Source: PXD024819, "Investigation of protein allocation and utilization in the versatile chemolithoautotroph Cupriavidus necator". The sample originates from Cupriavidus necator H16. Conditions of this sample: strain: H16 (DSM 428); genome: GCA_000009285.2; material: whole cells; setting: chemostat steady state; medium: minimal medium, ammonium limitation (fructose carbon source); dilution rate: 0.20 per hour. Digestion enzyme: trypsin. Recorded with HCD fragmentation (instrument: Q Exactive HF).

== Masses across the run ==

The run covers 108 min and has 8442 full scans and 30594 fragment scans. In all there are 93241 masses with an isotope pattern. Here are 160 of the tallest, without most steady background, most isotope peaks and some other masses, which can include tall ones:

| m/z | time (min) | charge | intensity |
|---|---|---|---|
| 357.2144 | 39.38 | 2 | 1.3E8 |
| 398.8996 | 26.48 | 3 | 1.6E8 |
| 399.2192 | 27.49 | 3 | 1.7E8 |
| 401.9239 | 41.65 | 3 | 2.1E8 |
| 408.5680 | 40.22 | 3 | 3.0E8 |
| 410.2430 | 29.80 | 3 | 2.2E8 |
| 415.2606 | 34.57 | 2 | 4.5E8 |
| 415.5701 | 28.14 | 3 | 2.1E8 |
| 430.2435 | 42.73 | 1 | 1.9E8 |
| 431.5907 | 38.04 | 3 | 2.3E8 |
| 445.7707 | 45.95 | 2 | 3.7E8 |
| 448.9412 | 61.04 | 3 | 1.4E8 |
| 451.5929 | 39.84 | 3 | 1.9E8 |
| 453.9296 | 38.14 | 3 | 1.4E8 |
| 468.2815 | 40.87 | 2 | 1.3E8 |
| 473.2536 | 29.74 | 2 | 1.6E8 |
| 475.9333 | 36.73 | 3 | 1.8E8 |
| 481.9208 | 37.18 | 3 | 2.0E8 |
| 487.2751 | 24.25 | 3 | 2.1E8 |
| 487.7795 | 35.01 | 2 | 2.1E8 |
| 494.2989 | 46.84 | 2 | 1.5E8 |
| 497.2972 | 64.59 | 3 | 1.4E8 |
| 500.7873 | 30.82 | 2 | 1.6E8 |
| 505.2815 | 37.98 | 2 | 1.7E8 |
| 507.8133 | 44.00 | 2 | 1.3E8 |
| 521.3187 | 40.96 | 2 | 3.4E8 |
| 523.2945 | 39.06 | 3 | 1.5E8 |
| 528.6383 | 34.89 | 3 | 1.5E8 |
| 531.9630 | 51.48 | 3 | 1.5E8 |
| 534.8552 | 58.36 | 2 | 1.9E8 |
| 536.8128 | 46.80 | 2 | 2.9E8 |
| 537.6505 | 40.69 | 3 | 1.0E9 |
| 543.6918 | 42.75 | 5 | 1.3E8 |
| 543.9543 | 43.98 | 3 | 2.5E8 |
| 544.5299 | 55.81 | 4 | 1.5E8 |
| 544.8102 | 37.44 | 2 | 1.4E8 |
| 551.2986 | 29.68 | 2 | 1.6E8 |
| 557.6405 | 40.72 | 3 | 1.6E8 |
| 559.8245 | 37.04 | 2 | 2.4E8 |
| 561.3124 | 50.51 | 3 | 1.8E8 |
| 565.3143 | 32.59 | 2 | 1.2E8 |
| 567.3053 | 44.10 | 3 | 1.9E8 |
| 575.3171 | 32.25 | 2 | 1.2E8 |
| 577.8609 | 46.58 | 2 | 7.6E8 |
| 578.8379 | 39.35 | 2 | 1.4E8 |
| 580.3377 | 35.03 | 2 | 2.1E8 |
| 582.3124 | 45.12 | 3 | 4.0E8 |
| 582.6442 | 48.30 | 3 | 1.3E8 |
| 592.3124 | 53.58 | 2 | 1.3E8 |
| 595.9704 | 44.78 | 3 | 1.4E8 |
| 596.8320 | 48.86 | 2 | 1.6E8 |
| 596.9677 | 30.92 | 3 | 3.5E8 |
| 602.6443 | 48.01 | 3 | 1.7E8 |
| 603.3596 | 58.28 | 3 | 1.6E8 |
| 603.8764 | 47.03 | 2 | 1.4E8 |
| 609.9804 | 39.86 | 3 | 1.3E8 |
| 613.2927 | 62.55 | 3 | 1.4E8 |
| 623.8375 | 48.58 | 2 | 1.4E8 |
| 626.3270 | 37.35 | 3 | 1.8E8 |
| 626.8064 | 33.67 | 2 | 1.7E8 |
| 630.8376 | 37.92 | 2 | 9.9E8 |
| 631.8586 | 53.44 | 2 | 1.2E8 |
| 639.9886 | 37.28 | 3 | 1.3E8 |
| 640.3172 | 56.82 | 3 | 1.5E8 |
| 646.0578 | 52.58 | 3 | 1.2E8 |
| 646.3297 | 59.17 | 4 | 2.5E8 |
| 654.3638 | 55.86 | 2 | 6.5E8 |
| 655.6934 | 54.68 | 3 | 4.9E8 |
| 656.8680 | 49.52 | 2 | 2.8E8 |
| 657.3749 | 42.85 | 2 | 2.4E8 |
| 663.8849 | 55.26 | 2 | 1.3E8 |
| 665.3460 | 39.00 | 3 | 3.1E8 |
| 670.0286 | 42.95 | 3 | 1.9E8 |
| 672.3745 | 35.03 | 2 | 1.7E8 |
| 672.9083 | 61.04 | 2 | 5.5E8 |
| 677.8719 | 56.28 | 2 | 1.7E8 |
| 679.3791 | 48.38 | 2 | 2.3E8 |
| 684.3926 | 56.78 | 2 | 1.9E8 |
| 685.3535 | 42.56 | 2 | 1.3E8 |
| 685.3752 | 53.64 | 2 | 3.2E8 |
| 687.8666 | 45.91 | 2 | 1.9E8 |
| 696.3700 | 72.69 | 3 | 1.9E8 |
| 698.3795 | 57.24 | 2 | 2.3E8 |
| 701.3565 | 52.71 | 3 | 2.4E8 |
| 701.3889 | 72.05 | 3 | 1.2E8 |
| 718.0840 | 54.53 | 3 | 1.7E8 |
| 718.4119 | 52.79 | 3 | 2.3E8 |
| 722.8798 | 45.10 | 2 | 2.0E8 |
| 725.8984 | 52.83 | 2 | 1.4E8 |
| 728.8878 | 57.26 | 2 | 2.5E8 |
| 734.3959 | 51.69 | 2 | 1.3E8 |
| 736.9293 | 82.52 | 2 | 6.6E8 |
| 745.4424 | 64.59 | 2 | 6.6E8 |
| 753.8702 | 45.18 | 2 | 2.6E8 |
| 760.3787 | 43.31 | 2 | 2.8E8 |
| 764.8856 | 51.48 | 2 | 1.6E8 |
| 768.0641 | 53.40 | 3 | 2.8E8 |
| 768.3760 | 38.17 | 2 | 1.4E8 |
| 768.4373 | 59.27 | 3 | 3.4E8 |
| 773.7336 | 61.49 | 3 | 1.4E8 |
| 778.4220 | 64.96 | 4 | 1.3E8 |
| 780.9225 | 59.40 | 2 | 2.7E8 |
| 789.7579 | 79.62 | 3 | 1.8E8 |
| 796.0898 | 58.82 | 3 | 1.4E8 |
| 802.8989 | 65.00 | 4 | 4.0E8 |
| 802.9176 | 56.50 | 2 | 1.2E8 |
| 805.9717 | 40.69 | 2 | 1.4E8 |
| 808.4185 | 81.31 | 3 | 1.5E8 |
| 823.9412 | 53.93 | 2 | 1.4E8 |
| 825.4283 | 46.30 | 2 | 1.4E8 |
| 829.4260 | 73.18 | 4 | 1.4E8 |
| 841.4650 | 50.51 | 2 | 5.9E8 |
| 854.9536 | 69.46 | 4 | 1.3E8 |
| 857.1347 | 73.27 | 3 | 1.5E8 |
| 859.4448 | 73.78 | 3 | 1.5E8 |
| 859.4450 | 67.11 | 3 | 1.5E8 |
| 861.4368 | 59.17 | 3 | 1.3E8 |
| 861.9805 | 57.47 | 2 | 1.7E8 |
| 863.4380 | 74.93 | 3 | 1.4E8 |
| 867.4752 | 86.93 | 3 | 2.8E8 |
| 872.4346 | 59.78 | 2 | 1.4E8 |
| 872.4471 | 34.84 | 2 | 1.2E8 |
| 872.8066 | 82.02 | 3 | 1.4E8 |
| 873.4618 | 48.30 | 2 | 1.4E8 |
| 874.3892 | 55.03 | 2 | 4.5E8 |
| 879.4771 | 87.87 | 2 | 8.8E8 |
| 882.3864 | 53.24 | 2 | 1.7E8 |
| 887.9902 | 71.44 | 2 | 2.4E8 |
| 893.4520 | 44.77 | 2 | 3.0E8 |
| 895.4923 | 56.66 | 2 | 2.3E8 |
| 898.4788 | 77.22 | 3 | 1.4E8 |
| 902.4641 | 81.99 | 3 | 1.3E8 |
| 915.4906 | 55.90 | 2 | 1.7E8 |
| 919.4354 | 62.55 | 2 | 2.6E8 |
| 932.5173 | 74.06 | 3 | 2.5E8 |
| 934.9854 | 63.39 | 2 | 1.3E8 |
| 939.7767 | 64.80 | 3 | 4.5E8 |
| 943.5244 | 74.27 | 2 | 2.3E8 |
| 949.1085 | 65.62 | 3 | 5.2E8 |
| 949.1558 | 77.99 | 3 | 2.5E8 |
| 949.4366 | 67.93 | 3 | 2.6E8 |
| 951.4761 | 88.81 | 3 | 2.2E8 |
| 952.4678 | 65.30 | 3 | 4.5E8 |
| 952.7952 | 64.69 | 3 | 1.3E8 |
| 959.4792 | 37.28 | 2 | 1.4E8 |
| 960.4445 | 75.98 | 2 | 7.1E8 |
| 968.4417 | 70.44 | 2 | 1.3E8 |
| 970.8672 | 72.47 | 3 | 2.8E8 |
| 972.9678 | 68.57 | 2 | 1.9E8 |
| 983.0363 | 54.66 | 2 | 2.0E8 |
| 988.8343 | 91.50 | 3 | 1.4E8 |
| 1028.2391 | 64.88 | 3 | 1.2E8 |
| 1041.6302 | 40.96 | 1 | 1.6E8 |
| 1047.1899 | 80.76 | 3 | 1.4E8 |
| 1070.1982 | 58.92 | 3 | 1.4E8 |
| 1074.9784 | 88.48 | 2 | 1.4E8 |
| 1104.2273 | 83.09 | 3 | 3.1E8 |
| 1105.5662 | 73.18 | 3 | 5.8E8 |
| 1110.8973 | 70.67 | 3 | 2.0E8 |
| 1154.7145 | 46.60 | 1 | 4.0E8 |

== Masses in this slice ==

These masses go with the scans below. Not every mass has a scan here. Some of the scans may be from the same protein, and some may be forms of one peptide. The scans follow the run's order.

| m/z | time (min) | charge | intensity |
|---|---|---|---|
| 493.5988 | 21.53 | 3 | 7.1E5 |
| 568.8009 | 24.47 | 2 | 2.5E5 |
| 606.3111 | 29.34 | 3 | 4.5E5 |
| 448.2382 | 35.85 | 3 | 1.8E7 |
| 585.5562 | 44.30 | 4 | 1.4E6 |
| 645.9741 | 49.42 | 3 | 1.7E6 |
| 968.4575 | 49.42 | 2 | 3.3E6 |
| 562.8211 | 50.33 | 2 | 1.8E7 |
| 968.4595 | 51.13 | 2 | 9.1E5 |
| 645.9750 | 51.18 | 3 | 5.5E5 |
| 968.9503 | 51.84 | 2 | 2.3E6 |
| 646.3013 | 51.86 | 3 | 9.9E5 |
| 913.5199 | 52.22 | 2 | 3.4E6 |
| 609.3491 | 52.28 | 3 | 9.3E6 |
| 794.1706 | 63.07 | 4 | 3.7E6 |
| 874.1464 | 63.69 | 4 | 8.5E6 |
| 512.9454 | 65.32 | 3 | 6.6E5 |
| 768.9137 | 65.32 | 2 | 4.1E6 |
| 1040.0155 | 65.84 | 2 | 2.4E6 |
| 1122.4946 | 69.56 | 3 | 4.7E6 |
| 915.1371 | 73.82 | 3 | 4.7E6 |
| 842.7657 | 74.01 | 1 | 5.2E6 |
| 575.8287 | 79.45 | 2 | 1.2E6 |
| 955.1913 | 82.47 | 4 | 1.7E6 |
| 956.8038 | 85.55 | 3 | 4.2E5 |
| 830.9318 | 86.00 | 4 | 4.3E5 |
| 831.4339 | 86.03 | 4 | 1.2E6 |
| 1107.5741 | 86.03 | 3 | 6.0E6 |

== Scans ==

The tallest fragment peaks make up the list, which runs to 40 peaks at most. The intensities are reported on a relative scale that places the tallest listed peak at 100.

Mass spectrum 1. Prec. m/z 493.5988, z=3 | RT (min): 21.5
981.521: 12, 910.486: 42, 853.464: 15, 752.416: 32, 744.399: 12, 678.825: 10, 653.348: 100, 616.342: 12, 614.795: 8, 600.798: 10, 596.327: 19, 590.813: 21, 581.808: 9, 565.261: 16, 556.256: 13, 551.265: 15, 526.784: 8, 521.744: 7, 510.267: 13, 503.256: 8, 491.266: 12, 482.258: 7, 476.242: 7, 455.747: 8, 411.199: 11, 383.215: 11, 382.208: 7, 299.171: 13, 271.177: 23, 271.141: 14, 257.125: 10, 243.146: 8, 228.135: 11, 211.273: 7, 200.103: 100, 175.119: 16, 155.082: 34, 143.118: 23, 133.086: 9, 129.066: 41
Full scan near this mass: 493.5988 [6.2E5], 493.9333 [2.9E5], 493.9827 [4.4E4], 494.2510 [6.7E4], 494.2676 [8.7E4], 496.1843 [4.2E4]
Top hit: GAAVGAAAGTVGGGVAHR (confidence 99%)
Assigned peaks: 175.119 [y1], 383.215 [y3], 596.327 [y6], 653.348 [y7], 752.416 [y8], 853.464 [y9], 910.486 [y10], 455.747 [y10²⁺], 981.521 [y11], 491.266 [y11²⁺], 526.784 [y12²⁺], 590.813 [y14²⁺], 129.066 [b2], 200.103 [b3], 299.171 [b4], 482.258 [y11-H2O²⁺], 581.808 [y14-H2O²⁺], 271.177 [a4], 228.135 [AVG internal], 271.141 [GAAA internal]

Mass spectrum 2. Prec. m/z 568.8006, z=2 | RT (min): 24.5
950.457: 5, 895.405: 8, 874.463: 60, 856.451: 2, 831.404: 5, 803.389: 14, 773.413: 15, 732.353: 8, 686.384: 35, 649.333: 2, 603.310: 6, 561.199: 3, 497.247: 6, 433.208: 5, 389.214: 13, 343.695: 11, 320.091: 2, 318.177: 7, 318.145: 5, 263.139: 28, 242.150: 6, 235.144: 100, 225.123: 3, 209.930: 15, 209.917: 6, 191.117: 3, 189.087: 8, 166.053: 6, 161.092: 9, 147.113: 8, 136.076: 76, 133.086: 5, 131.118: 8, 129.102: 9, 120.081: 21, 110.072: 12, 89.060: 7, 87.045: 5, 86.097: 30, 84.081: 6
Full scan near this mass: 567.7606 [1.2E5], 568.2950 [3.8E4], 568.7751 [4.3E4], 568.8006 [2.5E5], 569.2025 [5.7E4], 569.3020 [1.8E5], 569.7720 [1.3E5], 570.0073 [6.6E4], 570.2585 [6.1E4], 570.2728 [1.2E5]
Top hit: YVTSPSIAGNK (confidence 99%)
Assigned peaks: 147.113 [y1], 318.177 [y3], 389.214 [y4], 686.384 [y7], 343.695 [y7²⁺], 773.413 [y8], 874.463 [y9], 263.139 [b2], 129.102 [y1-H2O], 856.451 [y9-H2O], 433.208 [b4-H2O], 235.144 [a2], 242.150 [IAG internal], 84.081 [imm(K-NH3)], 86.097 [imm(L/I)], 136.076 [imm(Y)]
Probable co-eluting peptide: TSFAEGVDNAK, 2+, precursor 569.77. Ions: 189.087 [b2], 603.310 [y6], 732.353 [y7], 803.389 [y8], 950.457 [y9]

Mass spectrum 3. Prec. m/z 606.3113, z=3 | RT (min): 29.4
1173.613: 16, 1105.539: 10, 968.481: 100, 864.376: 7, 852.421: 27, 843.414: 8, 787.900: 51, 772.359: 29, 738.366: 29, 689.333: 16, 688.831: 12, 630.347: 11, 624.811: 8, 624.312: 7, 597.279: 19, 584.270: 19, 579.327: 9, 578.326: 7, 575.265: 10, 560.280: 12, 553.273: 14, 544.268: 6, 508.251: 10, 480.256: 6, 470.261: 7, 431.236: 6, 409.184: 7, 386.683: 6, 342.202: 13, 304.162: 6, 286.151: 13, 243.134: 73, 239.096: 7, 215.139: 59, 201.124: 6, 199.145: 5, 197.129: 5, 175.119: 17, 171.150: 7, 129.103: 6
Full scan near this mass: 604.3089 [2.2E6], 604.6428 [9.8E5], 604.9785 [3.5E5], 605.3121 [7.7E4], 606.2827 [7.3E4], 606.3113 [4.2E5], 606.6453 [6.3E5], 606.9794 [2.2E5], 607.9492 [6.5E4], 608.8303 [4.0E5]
Top hit: IEVVEAAHPVPDEAGQR (confidence 99%)
Assigned peaks: 175.119 [y1], 431.236 [y4], 560.280 [y5], 772.359 [y7], 386.683 [y7²⁺], 968.481 [y9], 1105.539 [y10], 553.273 [y10²⁺], 624.312 [y12²⁺], 688.831 [y13²⁺], 738.366 [y14²⁺], 787.900 [y15²⁺], 852.421 [y16²⁺], 243.134 [b2], 342.202 [b3], 286.151 [y2-NH3], 544.268 [y10-H2O²⁺], 843.414 [y16-H2O²⁺], 215.139 [a2], 171.150 [VV-CO internal], 197.129 [PV internal], 199.145 [VV internal], 409.184 [EAAH internal], 624.811 [y12²⁺ iso1], 689.333 [y13²⁺ iso1]

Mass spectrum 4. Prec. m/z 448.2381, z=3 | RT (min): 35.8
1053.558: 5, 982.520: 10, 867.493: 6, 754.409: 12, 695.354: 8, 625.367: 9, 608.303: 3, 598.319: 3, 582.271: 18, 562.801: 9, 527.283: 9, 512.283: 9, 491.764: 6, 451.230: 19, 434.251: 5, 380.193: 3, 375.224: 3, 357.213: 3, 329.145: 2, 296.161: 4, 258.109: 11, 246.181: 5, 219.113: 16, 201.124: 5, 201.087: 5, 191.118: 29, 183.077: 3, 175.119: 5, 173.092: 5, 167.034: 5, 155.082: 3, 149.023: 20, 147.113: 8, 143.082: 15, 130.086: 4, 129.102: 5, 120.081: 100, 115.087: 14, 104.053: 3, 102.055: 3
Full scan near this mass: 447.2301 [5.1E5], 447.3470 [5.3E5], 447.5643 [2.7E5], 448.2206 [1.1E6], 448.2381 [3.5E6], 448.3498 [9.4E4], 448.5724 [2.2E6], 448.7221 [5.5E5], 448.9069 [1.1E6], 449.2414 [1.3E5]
Top hit: not identified

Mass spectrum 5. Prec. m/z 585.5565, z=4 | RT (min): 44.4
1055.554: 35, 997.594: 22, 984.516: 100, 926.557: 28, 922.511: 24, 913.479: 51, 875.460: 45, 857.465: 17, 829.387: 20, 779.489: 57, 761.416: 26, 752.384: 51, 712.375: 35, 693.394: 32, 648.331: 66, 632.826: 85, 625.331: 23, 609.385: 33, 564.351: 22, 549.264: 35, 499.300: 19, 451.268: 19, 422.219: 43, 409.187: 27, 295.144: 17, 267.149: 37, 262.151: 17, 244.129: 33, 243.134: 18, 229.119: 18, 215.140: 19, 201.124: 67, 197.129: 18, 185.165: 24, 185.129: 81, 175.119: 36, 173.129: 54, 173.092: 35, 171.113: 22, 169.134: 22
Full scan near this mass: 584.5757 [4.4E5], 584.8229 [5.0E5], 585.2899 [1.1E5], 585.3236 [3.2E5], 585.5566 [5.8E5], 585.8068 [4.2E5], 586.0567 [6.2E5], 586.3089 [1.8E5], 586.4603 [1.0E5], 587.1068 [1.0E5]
Top hit: SLIALEVDYAPGASSLPHYHAK (confidence 60%)
Assigned peaks: 752.384 [y6], 632.826 [y12²⁺], 422.219 [y12³⁺], 201.124 [b2], 173.129 [a2]

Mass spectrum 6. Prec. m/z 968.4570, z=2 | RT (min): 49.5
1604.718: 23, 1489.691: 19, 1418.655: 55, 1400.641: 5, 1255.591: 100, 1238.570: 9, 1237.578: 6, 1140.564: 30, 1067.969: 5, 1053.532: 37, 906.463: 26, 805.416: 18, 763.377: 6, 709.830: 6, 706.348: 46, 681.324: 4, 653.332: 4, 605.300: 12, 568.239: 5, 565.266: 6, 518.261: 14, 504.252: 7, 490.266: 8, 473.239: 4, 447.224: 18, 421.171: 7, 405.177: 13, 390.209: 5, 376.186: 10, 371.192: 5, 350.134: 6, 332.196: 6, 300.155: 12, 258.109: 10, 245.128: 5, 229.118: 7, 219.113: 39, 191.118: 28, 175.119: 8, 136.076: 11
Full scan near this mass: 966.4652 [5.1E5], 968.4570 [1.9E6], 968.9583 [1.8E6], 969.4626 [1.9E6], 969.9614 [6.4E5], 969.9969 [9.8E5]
Top hit: AFLDAYN(deam)SFTVTTNSQR (confidence 99%)
Assigned peaks: 175.119 [y1], 390.209 [y3], 504.252 [y4], 605.300 [y5], 706.348 [y6], 805.416 [y7], 906.463 [y8], 1053.532 [y9], 1140.564 [y10], 1255.591 [y11], 1418.655 [y12], 709.830 [y12²⁺], 1489.691 [y13], 1604.718 [y14], 219.113 [b2], 332.196 [b3], 447.224 [b4], 518.261 [b5], 681.324 [b6], 1237.578 [y11-H2O], 1238.570 [y11-NH3], 1400.641 [y12-H2O], 191.118 [a2], 490.266 [a5], 653.332 [a6], 229.118 [LD internal], 300.155 [LDA internal], 350.134 [DAY internal], 376.186 [FLD internal], 136.076 [imm(Y)]

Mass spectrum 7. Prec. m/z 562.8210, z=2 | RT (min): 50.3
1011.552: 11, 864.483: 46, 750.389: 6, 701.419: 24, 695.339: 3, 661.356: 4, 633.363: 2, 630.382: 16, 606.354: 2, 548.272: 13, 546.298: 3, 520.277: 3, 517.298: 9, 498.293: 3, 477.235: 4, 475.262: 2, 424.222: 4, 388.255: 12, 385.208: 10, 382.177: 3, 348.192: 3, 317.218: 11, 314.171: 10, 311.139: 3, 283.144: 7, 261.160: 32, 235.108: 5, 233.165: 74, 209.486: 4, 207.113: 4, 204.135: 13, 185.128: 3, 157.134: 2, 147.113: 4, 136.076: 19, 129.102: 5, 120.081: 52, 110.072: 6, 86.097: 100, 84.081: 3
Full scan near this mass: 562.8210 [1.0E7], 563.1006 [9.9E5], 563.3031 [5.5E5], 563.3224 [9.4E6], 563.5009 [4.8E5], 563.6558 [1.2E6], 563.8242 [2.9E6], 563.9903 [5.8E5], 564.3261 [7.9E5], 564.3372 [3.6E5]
Top hit: IFYALEAIGK (confidence 99%)
Assigned peaks: 147.113 [y1], 204.135 [y2], 317.218 [y3], 388.255 [y4], 517.298 [y5], 630.382 [y6], 701.419 [y7], 864.483 [y8], 1011.552 [y9], 261.160 [b2], 424.222 [b3], 129.102 [y1-H2O], 233.165 [a2], 157.134 [AL-CO internal], 185.128 [AL internal], 207.113 [YA-CO internal], 235.108 [YA internal], 283.144 [FY-CO internal], 311.139 [FY internal], 314.171 [ALE internal], 348.192 [YAL internal], 382.177 [FYA internal], 385.208 [ALEA internal], 477.235 [YALE internal], 84.081 [imm(K-NH3)], 86.097 [imm(L/I)], 120.081 [imm(F)], 136.076 [imm(Y)]

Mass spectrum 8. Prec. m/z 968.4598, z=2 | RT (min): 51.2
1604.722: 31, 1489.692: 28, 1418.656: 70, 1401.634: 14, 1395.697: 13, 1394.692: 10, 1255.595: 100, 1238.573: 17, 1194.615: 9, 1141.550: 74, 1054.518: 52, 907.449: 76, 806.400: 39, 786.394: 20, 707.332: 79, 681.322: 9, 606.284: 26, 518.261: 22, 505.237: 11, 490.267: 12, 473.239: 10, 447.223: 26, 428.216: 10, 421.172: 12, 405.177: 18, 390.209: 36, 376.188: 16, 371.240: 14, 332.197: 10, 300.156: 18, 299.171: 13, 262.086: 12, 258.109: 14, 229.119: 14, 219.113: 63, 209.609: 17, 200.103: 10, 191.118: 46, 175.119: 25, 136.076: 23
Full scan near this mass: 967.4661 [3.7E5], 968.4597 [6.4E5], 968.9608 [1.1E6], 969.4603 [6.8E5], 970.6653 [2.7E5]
The same precursor as scan 6, but 2 min later. A modification may sit on another residue here, which would move the fragments between the two sites. The peaks in common include scan 6's b5, b6, y1, y3, y11, y12, y13 and y14.
Top hit: AFLDAYNSFTVTTN(deam)SQR (confidence 99%)
Assigned peaks: 175.119 [y1], 390.209 [y3], 505.237 [y4], 606.284 [y5], 707.332 [y6], 806.400 [y7], 907.449 [y8], 1054.518 [y9], 1141.550 [y10], 1255.595 [y11], 1418.656 [y12], 1489.692 [y13], 1604.722 [y14], 219.113 [b2], 332.197 [b3], 447.223 [b4], 518.261 [b5], 681.322 [b6], 1238.573 [y11-NH3], 1401.634 [y12-NH3], 191.118 [a2], 490.267 [a5], 229.119 [LD internal], 300.156 [LDA internal], 376.188 [FLD internal], 136.076 [imm(Y)]

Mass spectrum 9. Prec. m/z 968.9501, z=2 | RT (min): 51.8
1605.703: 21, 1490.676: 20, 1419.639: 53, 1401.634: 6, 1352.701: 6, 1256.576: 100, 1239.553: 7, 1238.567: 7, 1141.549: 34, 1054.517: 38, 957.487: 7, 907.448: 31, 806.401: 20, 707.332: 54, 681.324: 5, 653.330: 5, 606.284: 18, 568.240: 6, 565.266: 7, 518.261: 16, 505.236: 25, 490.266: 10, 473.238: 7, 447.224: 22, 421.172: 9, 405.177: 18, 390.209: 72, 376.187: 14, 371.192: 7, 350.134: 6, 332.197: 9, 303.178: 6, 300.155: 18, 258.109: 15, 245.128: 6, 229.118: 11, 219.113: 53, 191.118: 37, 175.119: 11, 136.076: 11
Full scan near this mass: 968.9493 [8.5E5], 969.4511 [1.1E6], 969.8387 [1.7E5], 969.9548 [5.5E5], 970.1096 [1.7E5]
Compared with scan 8, the neutral mass is about 0.98 Da heavier. Shared peaks include that scan's y3, y4, y5, y6, y7, y8, y9 and y10. Shifted by that mass: scan 8's y11 to 1256.576, y12 to 1419.639, y13 to 1490.676, y14 to 1605.703.
Top hit: AFLDAYN(deam)SFTVTTN(deam)SQR (confidence 99%)
Assigned peaks: 175.119 [y1], 303.178 [y2], 390.209 [y3], 505.236 [y4], 606.284 [y5], 707.332 [y6], 806.401 [y7], 907.448 [y8], 1054.517 [y9], 1141.549 [y10], 1256.576 [y11], 1419.639 [y12], 1490.676 [y13], 1605.703 [y14], 219.113 [b2], 332.197 [b3], 447.224 [b4], 518.261 [b5], 681.324 [b6], 1238.567 [y11-H2O], 1239.553 [y11-NH3], 1401.634 [y12-H2O], 191.118 [a2], 490.266 [a5], 653.330 [a6], 229.118 [LD internal], 300.155 [LDA internal], 350.134 [DAY internal], 376.187 [FLD internal], 136.076 [imm(Y)]

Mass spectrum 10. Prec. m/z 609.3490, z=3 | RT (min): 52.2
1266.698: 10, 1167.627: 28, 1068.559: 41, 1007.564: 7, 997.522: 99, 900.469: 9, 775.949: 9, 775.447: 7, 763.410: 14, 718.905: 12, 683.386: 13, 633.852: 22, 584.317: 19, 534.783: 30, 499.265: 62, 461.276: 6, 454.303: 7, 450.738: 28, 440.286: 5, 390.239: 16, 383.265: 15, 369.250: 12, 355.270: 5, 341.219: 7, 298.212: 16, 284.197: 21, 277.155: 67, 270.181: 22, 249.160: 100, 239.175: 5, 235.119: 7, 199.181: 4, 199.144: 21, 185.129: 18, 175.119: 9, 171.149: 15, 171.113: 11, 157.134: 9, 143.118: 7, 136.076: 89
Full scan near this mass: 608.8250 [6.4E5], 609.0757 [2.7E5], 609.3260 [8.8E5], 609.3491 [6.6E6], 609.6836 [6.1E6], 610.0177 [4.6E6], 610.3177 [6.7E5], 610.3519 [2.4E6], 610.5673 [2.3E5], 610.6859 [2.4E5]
Top hit: YLLAVVVAPHEQALFR (confidence 99%)
Assigned peaks: 175.119 [y1], 763.410 [y6], 900.469 [y7], 450.738 [y7²⁺], 997.522 [y8], 499.265 [y8²⁺], 1068.559 [y9], 534.783 [y9²⁺], 1167.627 [y10], 584.317 [y10²⁺], 1266.698 [y11], 633.852 [y11²⁺], 683.386 [y12²⁺], 718.905 [y13²⁺], 775.447 [y14²⁺], 277.155 [b2], 390.239 [b3], 461.276 [b4], 249.160 [a2], 143.118 [AV-CO internal], 157.134 [LA-CO internal], 171.113 [AV internal], 171.149 [VV-CO internal], 185.129 [LA internal], 199.144 [VV internal], 235.119 [PH internal], 270.181 [AVV internal], 284.197 [LAV internal], 298.212 [LLA internal], 369.250 [AVVV internal], 383.265 [LAVV internal], 136.076 [imm(Y)], 775.949 [y14²⁺ iso1]

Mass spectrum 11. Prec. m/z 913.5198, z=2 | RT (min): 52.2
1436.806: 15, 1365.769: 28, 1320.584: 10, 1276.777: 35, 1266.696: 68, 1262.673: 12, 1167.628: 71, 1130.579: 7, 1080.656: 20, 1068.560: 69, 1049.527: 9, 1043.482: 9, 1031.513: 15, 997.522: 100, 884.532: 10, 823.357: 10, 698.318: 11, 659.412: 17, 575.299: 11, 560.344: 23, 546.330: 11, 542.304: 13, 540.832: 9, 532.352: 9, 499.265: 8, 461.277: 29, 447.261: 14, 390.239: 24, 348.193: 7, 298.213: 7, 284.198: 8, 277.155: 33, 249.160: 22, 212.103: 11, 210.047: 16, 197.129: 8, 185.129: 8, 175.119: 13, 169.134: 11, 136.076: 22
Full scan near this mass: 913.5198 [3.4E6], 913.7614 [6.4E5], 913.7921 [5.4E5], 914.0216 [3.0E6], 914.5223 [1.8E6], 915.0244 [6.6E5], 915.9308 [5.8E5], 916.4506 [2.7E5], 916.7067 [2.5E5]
Same neutral mass as scan 10, in a different charge state and at about the same time. The peaks in common include scan 10's b3, b4, y1, y8, y8²⁺, y9, y10 and y11.
Top hit: YLLAVVVAPHEQALFR (confidence 99%)
Assigned peaks: 175.119 [y1], 997.522 [y8], 499.265 [y8²⁺], 1068.560 [y9], 1167.628 [y10], 1266.696 [y11], 1365.769 [y12], 1436.806 [y13], 277.155 [b2], 390.239 [b3], 461.277 [b4], 560.344 [b5], 659.412 [b6], 249.160 [a2], 532.352 [a5], 185.129 [LA internal], 284.198 [LAV internal], 298.213 [LLA internal], 136.076 [imm(Y)]

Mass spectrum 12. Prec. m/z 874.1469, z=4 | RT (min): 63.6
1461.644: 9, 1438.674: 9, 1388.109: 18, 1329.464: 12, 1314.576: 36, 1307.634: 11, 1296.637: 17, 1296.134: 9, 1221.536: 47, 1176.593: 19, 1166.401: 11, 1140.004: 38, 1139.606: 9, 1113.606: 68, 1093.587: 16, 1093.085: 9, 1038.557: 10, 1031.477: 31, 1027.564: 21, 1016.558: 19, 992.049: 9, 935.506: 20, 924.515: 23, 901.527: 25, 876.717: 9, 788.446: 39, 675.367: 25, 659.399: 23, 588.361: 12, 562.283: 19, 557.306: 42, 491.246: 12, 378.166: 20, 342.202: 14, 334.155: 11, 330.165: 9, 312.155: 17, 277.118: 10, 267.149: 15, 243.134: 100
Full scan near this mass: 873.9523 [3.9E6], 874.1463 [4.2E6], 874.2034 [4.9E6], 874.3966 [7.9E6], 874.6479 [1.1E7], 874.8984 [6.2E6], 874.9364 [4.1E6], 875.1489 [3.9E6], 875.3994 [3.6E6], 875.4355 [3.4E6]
Top hit: IEVTEFFWYGC(cam)PHC(cam)YDFEPDLEAWVRK (confidence 99%)
Assigned peaks: 588.361 [y4], 659.399 [y5], 788.446 [y6], 901.527 [y7], 1016.558 [y8], 1113.606 [y9], 557.306 [y9²⁺], 1031.477 [y16²⁺], 1140.004 [y18²⁺], 1221.536 [y19²⁺], 1314.576 [y20²⁺], 876.717 [y20³⁺], 1388.109 [y21²⁺], 1461.644 [y22²⁺], 243.134 [b2], 342.202 [b3], 277.118 [EF internal], 312.155 [EVT-H2O internal], 330.165 [EVT internal], 334.155 [FW internal], 378.166 [TEF internal]

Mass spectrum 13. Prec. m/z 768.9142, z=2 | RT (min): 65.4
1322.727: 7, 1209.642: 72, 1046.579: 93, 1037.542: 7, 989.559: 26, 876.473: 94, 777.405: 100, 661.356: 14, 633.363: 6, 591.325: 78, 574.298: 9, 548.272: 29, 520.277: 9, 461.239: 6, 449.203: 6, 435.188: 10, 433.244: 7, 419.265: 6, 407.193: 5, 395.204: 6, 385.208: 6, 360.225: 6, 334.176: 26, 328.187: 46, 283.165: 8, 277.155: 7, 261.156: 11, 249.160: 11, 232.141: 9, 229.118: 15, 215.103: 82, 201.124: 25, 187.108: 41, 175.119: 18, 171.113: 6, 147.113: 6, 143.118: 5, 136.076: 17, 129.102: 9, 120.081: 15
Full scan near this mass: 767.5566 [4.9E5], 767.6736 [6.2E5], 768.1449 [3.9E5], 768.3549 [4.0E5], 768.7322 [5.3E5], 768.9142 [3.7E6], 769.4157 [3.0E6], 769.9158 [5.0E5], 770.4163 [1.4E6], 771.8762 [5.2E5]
Top hit: DVIYGIVWPVYGR (confidence 99%)
Assigned peaks: 175.119 [y1], 232.141 [y2], 395.204 [y3], 591.325 [y5], 777.405 [y6], 876.473 [y7], 989.559 [y8], 1046.579 [y9], 1209.642 [y10], 1322.727 [y11], 215.103 [b2], 328.187 [b3], 548.272 [b5], 661.356 [b6], 574.298 [y5-NH3], 187.108 [a2], 520.277 [a5], 633.363 [a6], 143.118 [GI-CO internal], 171.113 [GI internal], 249.160 [IY-CO internal], 277.155 [IY internal], 334.176 [IYG internal], 433.244 [VIYG internal], 136.076 [imm(Y)]

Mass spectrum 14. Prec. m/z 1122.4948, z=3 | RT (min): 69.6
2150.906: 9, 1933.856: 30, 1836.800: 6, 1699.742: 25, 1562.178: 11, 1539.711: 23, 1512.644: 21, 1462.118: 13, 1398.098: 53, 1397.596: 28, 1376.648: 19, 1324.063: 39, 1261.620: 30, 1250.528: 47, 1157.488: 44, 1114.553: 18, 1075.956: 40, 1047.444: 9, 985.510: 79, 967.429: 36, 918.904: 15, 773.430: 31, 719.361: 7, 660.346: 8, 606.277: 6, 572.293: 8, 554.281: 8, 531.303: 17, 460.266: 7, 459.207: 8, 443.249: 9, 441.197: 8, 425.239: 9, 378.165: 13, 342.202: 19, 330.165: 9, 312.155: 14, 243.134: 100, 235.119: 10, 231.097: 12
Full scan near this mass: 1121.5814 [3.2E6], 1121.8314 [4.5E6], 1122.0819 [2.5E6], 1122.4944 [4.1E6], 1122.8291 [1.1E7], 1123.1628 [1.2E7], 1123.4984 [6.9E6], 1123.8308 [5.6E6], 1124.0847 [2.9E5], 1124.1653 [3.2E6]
Against scan 12, this peptide measures about 128.10 Da lighter. The peaks in common include that scan's b2 and b3. Moved by the same mass: scan 12's y4 to 460.266 (y3 here), y5 to 531.303 (y4 here), y6 to 660.346 (y5 here), y7 to 773.430 (y6 here), y9 to 985.510 (y8 here).
Top hit: IEVTEFFWYGC(cam)PHC(cam)YDFEPDLEAWVR (confidence 99%)
Assigned peaks: 460.266 [y3], 531.303 [y4], 660.346 [y5], 773.430 [y6], 985.510 [y8], 1114.553 [y9], 1261.620 [y10], 1376.648 [y11], 1539.711 [y12], 1699.742 [y13], 1836.800 [y14], 918.904 [y14²⁺], 1933.856 [y15], 967.429 [y15²⁺], 1047.444 [y16²⁺], 2150.906 [y17], 1075.956 [y17²⁺], 1157.488 [y18²⁺], 1250.528 [y19²⁺], 1324.063 [y20²⁺], 1397.596 [y21²⁺], 1462.118 [y22²⁺], 1512.644 [y23²⁺], 1562.178 [y24²⁺], 243.134 [b2], 342.202 [b3], 443.249 [b4], 572.293 [b5], 719.361 [b6], 425.239 [b4-H2O], 554.281 [b5-H2O], 231.097 [TE internal], 235.119 [PH internal], 312.155 [EVT-H2O internal], 330.165 [EVT internal], 378.165 [TEF internal], 459.207 [EVTE internal], 1398.098 [y21²⁺ iso1]

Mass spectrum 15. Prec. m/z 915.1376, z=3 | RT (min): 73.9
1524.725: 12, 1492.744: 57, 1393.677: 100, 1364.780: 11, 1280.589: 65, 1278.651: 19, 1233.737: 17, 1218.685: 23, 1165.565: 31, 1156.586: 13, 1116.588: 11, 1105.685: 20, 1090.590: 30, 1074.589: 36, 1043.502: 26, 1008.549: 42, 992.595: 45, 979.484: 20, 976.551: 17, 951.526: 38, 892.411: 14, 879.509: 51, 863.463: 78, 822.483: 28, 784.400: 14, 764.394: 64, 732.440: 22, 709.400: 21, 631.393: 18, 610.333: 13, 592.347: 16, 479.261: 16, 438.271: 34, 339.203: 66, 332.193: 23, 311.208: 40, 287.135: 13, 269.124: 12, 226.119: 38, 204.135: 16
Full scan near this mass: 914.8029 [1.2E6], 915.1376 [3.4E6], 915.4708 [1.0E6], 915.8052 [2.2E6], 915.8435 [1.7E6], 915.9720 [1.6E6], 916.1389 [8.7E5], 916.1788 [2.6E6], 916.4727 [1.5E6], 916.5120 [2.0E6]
Top hit: GGRPIEVIEGPLMDGMNIVGDLFGAGK with an M+1 precursor (confidence 99%)
Assigned peaks: 204.135 [y2], 332.193 [y4], 479.261 [y5], 592.347 [y6], 764.394 [y8], 863.463 [y9], 976.551 [y10], 1090.590 [y11], 1278.651 [y13], 1393.677 [y14], 1524.725 [y15], 610.333 [b6], 709.400 [b7], 822.483 [b8], 951.526 [b9], 1008.549 [b10], 1218.685 [b12]

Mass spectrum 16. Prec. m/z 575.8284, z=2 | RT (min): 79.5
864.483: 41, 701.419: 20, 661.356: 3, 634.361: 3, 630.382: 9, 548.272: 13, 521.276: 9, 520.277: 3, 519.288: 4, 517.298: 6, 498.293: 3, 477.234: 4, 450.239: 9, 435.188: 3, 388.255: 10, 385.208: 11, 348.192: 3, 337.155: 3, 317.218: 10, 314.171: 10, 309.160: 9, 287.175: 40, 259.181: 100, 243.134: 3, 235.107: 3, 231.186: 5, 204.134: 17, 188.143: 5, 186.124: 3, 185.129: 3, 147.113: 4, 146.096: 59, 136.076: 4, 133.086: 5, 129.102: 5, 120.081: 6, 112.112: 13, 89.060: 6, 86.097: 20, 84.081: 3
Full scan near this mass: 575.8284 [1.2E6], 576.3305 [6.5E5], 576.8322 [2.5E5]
Compared with scan 7, the neutral mass is about 26.01 Da heavier. Recurring here: scan 7's y1, y2, y3, y4, y5, y6, y7 and y8. Moved by the same mass: scan 7's b2 to 287.175, b3 to 450.239.
Top hit: (+26)-IFYALEAIGK (confidence 70%)
Assigned peaks: 147.113 [y1], 204.134 [y2], 317.218 [y3], 388.255 [y4], 517.298 [y5], 630.382 [y6], 701.419 [y7], 864.483 [y8], 287.175 [b2], 450.239 [b3], 521.276 [b4], 634.361 [b5], 129.102 [y1-H2O], 186.124 [y2-H2O], 112.112 [a1], 259.181 [a2], 185.129 [AL internal], 235.107 [YA internal], 243.134 [LE internal], 314.171 [ALE internal], 348.192 [YAL internal], 385.208 [ALEA internal], 477.234 [YALE internal], 84.081 [imm(K-NH3)], 86.097 [imm(L/I)], 120.081 [imm(F)], 136.076 [imm(Y)]

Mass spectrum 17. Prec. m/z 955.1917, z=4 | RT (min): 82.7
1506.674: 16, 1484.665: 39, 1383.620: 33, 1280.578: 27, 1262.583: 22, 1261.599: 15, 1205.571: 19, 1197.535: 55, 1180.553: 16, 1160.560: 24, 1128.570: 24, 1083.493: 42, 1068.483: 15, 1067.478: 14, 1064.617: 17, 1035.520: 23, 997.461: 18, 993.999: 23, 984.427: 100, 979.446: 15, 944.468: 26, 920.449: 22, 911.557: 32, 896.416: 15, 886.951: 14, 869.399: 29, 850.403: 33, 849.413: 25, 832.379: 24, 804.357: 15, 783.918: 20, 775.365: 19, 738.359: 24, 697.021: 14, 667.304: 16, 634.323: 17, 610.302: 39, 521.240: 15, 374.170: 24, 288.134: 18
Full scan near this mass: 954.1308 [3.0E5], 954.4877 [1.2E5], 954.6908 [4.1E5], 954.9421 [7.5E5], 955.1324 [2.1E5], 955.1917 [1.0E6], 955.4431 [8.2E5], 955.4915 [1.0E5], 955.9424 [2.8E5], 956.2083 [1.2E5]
Top hit: no confident match

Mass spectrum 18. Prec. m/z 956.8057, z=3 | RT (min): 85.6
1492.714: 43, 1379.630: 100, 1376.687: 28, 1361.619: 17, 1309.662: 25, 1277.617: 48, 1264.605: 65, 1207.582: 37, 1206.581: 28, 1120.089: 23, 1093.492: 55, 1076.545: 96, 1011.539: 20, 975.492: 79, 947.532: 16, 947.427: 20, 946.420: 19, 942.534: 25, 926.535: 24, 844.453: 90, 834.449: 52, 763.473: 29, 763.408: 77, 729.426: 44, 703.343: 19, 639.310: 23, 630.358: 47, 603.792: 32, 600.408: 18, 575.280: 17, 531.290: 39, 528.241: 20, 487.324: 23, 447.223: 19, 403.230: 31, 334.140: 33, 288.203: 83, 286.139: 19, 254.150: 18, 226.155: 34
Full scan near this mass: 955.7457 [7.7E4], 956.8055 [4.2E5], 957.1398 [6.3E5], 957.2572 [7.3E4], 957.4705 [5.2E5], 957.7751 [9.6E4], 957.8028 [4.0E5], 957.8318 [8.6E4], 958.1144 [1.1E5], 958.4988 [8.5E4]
Top hit: AFDLQQQDFLAVIDGMTMDVVQDIR (confidence 99%)
Assigned peaks: 288.203 [y2], 403.230 [y3], 531.290 [y4], 630.358 [y5], 729.426 [y6], 844.453 [y7], 975.492 [y8], 1076.545 [y9], 1207.582 [y10], 1264.605 [y11], 1379.630 [y12], 1492.714 [y13], 334.140 [b3], 447.223 [b4], 575.280 [b5], 703.343 [b6], 946.420 [b8], 1093.492 [b9], 1206.581 [b10], 1277.617 [b11], 1376.687 [b12], 1361.619 [y12-H2O], 286.139 [IDG internal], 947.427 [b8 iso1]

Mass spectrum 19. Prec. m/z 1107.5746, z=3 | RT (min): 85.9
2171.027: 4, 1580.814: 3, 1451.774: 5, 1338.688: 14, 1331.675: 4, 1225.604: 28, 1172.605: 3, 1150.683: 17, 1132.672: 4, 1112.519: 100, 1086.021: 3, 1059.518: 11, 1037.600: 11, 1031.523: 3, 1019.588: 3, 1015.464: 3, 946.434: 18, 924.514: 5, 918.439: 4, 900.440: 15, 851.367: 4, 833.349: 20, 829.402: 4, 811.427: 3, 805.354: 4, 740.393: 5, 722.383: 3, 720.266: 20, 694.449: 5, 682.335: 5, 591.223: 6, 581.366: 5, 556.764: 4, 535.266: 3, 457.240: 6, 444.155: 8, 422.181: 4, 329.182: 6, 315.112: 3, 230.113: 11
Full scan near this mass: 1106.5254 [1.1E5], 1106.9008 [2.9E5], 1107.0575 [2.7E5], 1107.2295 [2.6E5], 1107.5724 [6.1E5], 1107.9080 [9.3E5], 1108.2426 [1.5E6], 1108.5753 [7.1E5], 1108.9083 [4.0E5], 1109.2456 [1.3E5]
Top hit: TQVQPSVALLLPGC(cam)EFELLLPDAFFLSC(cam)R (confidence 99%)
Assigned peaks: 422.181 [y3], 535.266 [y4], 682.335 [y5], 829.402 [y6], 900.440 [y7], 1015.464 [y8], 1112.519 [y9], 556.764 [y9²⁺], 1225.604 [y10], 1338.688 [y11], 1451.774 [y12], 1580.814 [y13], 2171.027 [y18], 1086.021 [y18²⁺], 230.113 [b2], 329.182 [b3], 457.240 [b4], 740.393 [b7], 811.427 [b8], 924.514 [b9], 1037.600 [b10], 1150.683 [b11], 722.383 [b7-H2O], 1019.588 [b10-H2O], 1132.672 [b11-H2O], 315.112 [PGC(cam) internal], 444.155 [PGC(cam)E internal], 581.366 [PSVALL internal], 591.223 [PGC(cam)EF internal], 720.266 [PGC(cam)EFE internal]

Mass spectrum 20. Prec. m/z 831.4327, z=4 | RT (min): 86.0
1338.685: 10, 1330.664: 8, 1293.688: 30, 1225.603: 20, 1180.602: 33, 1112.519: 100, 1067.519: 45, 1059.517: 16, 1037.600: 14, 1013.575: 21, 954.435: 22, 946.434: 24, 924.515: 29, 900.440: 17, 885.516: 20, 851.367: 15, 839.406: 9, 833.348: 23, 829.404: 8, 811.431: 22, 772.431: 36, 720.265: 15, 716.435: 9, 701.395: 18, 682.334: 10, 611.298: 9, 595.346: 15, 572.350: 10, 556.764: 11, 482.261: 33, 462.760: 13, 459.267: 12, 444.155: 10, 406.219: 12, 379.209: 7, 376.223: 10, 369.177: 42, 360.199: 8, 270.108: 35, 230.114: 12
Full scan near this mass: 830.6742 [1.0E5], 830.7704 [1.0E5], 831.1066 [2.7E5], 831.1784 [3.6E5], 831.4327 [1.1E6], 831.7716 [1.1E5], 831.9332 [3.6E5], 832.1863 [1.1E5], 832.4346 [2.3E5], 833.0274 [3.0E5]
Top hit: TQVQPSVALLLPGC(cam)EFELLLPDAFFLSC(cam)R with an M+2 precursor (confidence 90%)
Assigned peaks: 682.334 [y5], 829.404 [y6], 900.440 [y7], 1112.519 [y9], 556.764 [y9²⁺], 1225.603 [y10], 1338.685 [y11], 230.114 [b2], 811.431 [b8], 924.515 [b9], 1037.600 [b10], 444.155 [PGC(cam)E internal], 720.265 [PGC(cam)EFE internal]

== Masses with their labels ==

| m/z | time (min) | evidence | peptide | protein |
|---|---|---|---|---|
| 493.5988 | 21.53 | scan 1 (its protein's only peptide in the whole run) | GAAVGAAAGTVGGGVAHR | YMGG-like Gly-zipper domain-containing protein (Q0K5N8) (rests on one peptide) |
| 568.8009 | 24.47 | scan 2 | YVTSPSIAGNK | Thiol:disulfide interchange protein (Q0KFA8) |
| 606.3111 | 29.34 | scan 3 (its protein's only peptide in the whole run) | IEVVEAAHPVPDEAGQR | ttuD1 (rests on one peptide) |
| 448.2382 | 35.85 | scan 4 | not assigned | - |
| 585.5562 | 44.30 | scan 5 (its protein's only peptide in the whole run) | SLIALEVDYAPGASSLPHYHAK (uncertain) | Cupin domain-containing protein (Q0KAV3), if the peptide is right (rests on one peptide) |
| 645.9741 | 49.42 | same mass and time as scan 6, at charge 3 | AFLDAYN(deam)SFTVTTNSQR | Thiol:disulfide interchange protein (Q0KFA8) |
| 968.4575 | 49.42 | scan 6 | AFLDAYN(deam)SFTVTTNSQR | Thiol:disulfide interchange protein (Q0KFA8) |
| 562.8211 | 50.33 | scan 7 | IFYALEAIGK | Thiol:disulfide interchange protein (Q0KFA8) |
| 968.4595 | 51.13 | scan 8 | AFLDAYNSFTVTTN(deam)SQR | Thiol:disulfide interchange protein (Q0KFA8) |
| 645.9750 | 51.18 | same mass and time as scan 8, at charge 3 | AFLDAYNSFTVTTN(deam)SQR | Thiol:disulfide interchange protein (Q0KFA8) |
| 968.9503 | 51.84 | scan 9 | AFLDAYN(deam)SFTVTTN(deam)SQR | Thiol:disulfide interchange protein (Q0KFA8) |
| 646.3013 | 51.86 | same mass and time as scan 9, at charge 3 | AFLDAYN(deam)SFTVTTN(deam)SQR | Thiol:disulfide interchange protein (Q0KFA8) |
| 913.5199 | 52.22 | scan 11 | YLLAVVVAPHEQALFR | DUF2863 family protein (Q0K8E9) |
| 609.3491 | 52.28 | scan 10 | YLLAVVVAPHEQALFR | DUF2863 family protein (Q0K8E9) |
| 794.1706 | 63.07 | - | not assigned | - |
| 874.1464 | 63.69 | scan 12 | IEVTEFFWYGC(cam)PHC(cam)YDFEPDLEAWVRK | Thiol:disulfide interchange protein (Q0KFA8) |
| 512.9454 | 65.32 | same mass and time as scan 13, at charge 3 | DVIYGIVWPVYGR | DUF2863 family protein (Q0K8E9) |
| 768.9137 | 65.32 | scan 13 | DVIYGIVWPVYGR | DUF2863 family protein (Q0K8E9) |
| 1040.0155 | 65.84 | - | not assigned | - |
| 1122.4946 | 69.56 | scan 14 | IEVTEFFWYGC(cam)PHC(cam)YDFEPDLEAWVR | Thiol:disulfide interchange protein (Q0KFA8) |
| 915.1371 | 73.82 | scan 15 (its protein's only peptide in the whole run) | GGRPIEVIEGPLMDGMNIVGDLFGAGK with an M+1 precursor | metH (rests on one peptide) |
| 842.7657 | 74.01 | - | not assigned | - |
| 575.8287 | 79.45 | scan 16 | (+26)-IFYALEAIGK (uncertain) | Thiol:disulfide interchange protein (Q0KFA8), if the peptide is right |
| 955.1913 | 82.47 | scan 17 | not assigned | - |
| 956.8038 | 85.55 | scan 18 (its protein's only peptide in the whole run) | AFDLQQQDFLAVIDGMTMDVVQDIR | Putative phytoene synthase (Q0JZ36) (rests on one peptide) |
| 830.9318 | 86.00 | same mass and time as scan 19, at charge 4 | TQVQPSVALLLPGC(cam)EFELLLPDAFFLSC(cam)R | DUF2863 family protein (Q0K8E9) |
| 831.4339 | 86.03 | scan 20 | TQVQPSVALLLPGC(cam)EFELLLPDAFFLSC(cam)R with an M+2 precursor | DUF2863 family protein (Q0K8E9) |
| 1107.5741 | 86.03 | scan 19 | TQVQPSVALLLPGC(cam)EFELLLPDAFFLSC(cam)R | DUF2863 family protein (Q0K8E9) |

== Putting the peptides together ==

- Scans 2, 6, 7, 8, 9, 12 and 14: 5 peptides of Thiol:disulfide interchange protein (H16_A0161, Q0KFA8). These scans cover residues 47-73, 97-106, 144-160 and 182-192 of its 211 residues. Scan 16 may belong here too.
- Scans 10, 11, 13, 19 and 20: 3 peptides of DUF2863 family protein (H16_A2640, Q0K8E9). These scans cover residues 196-211, 232-260 and 315-327 of its 400 residues.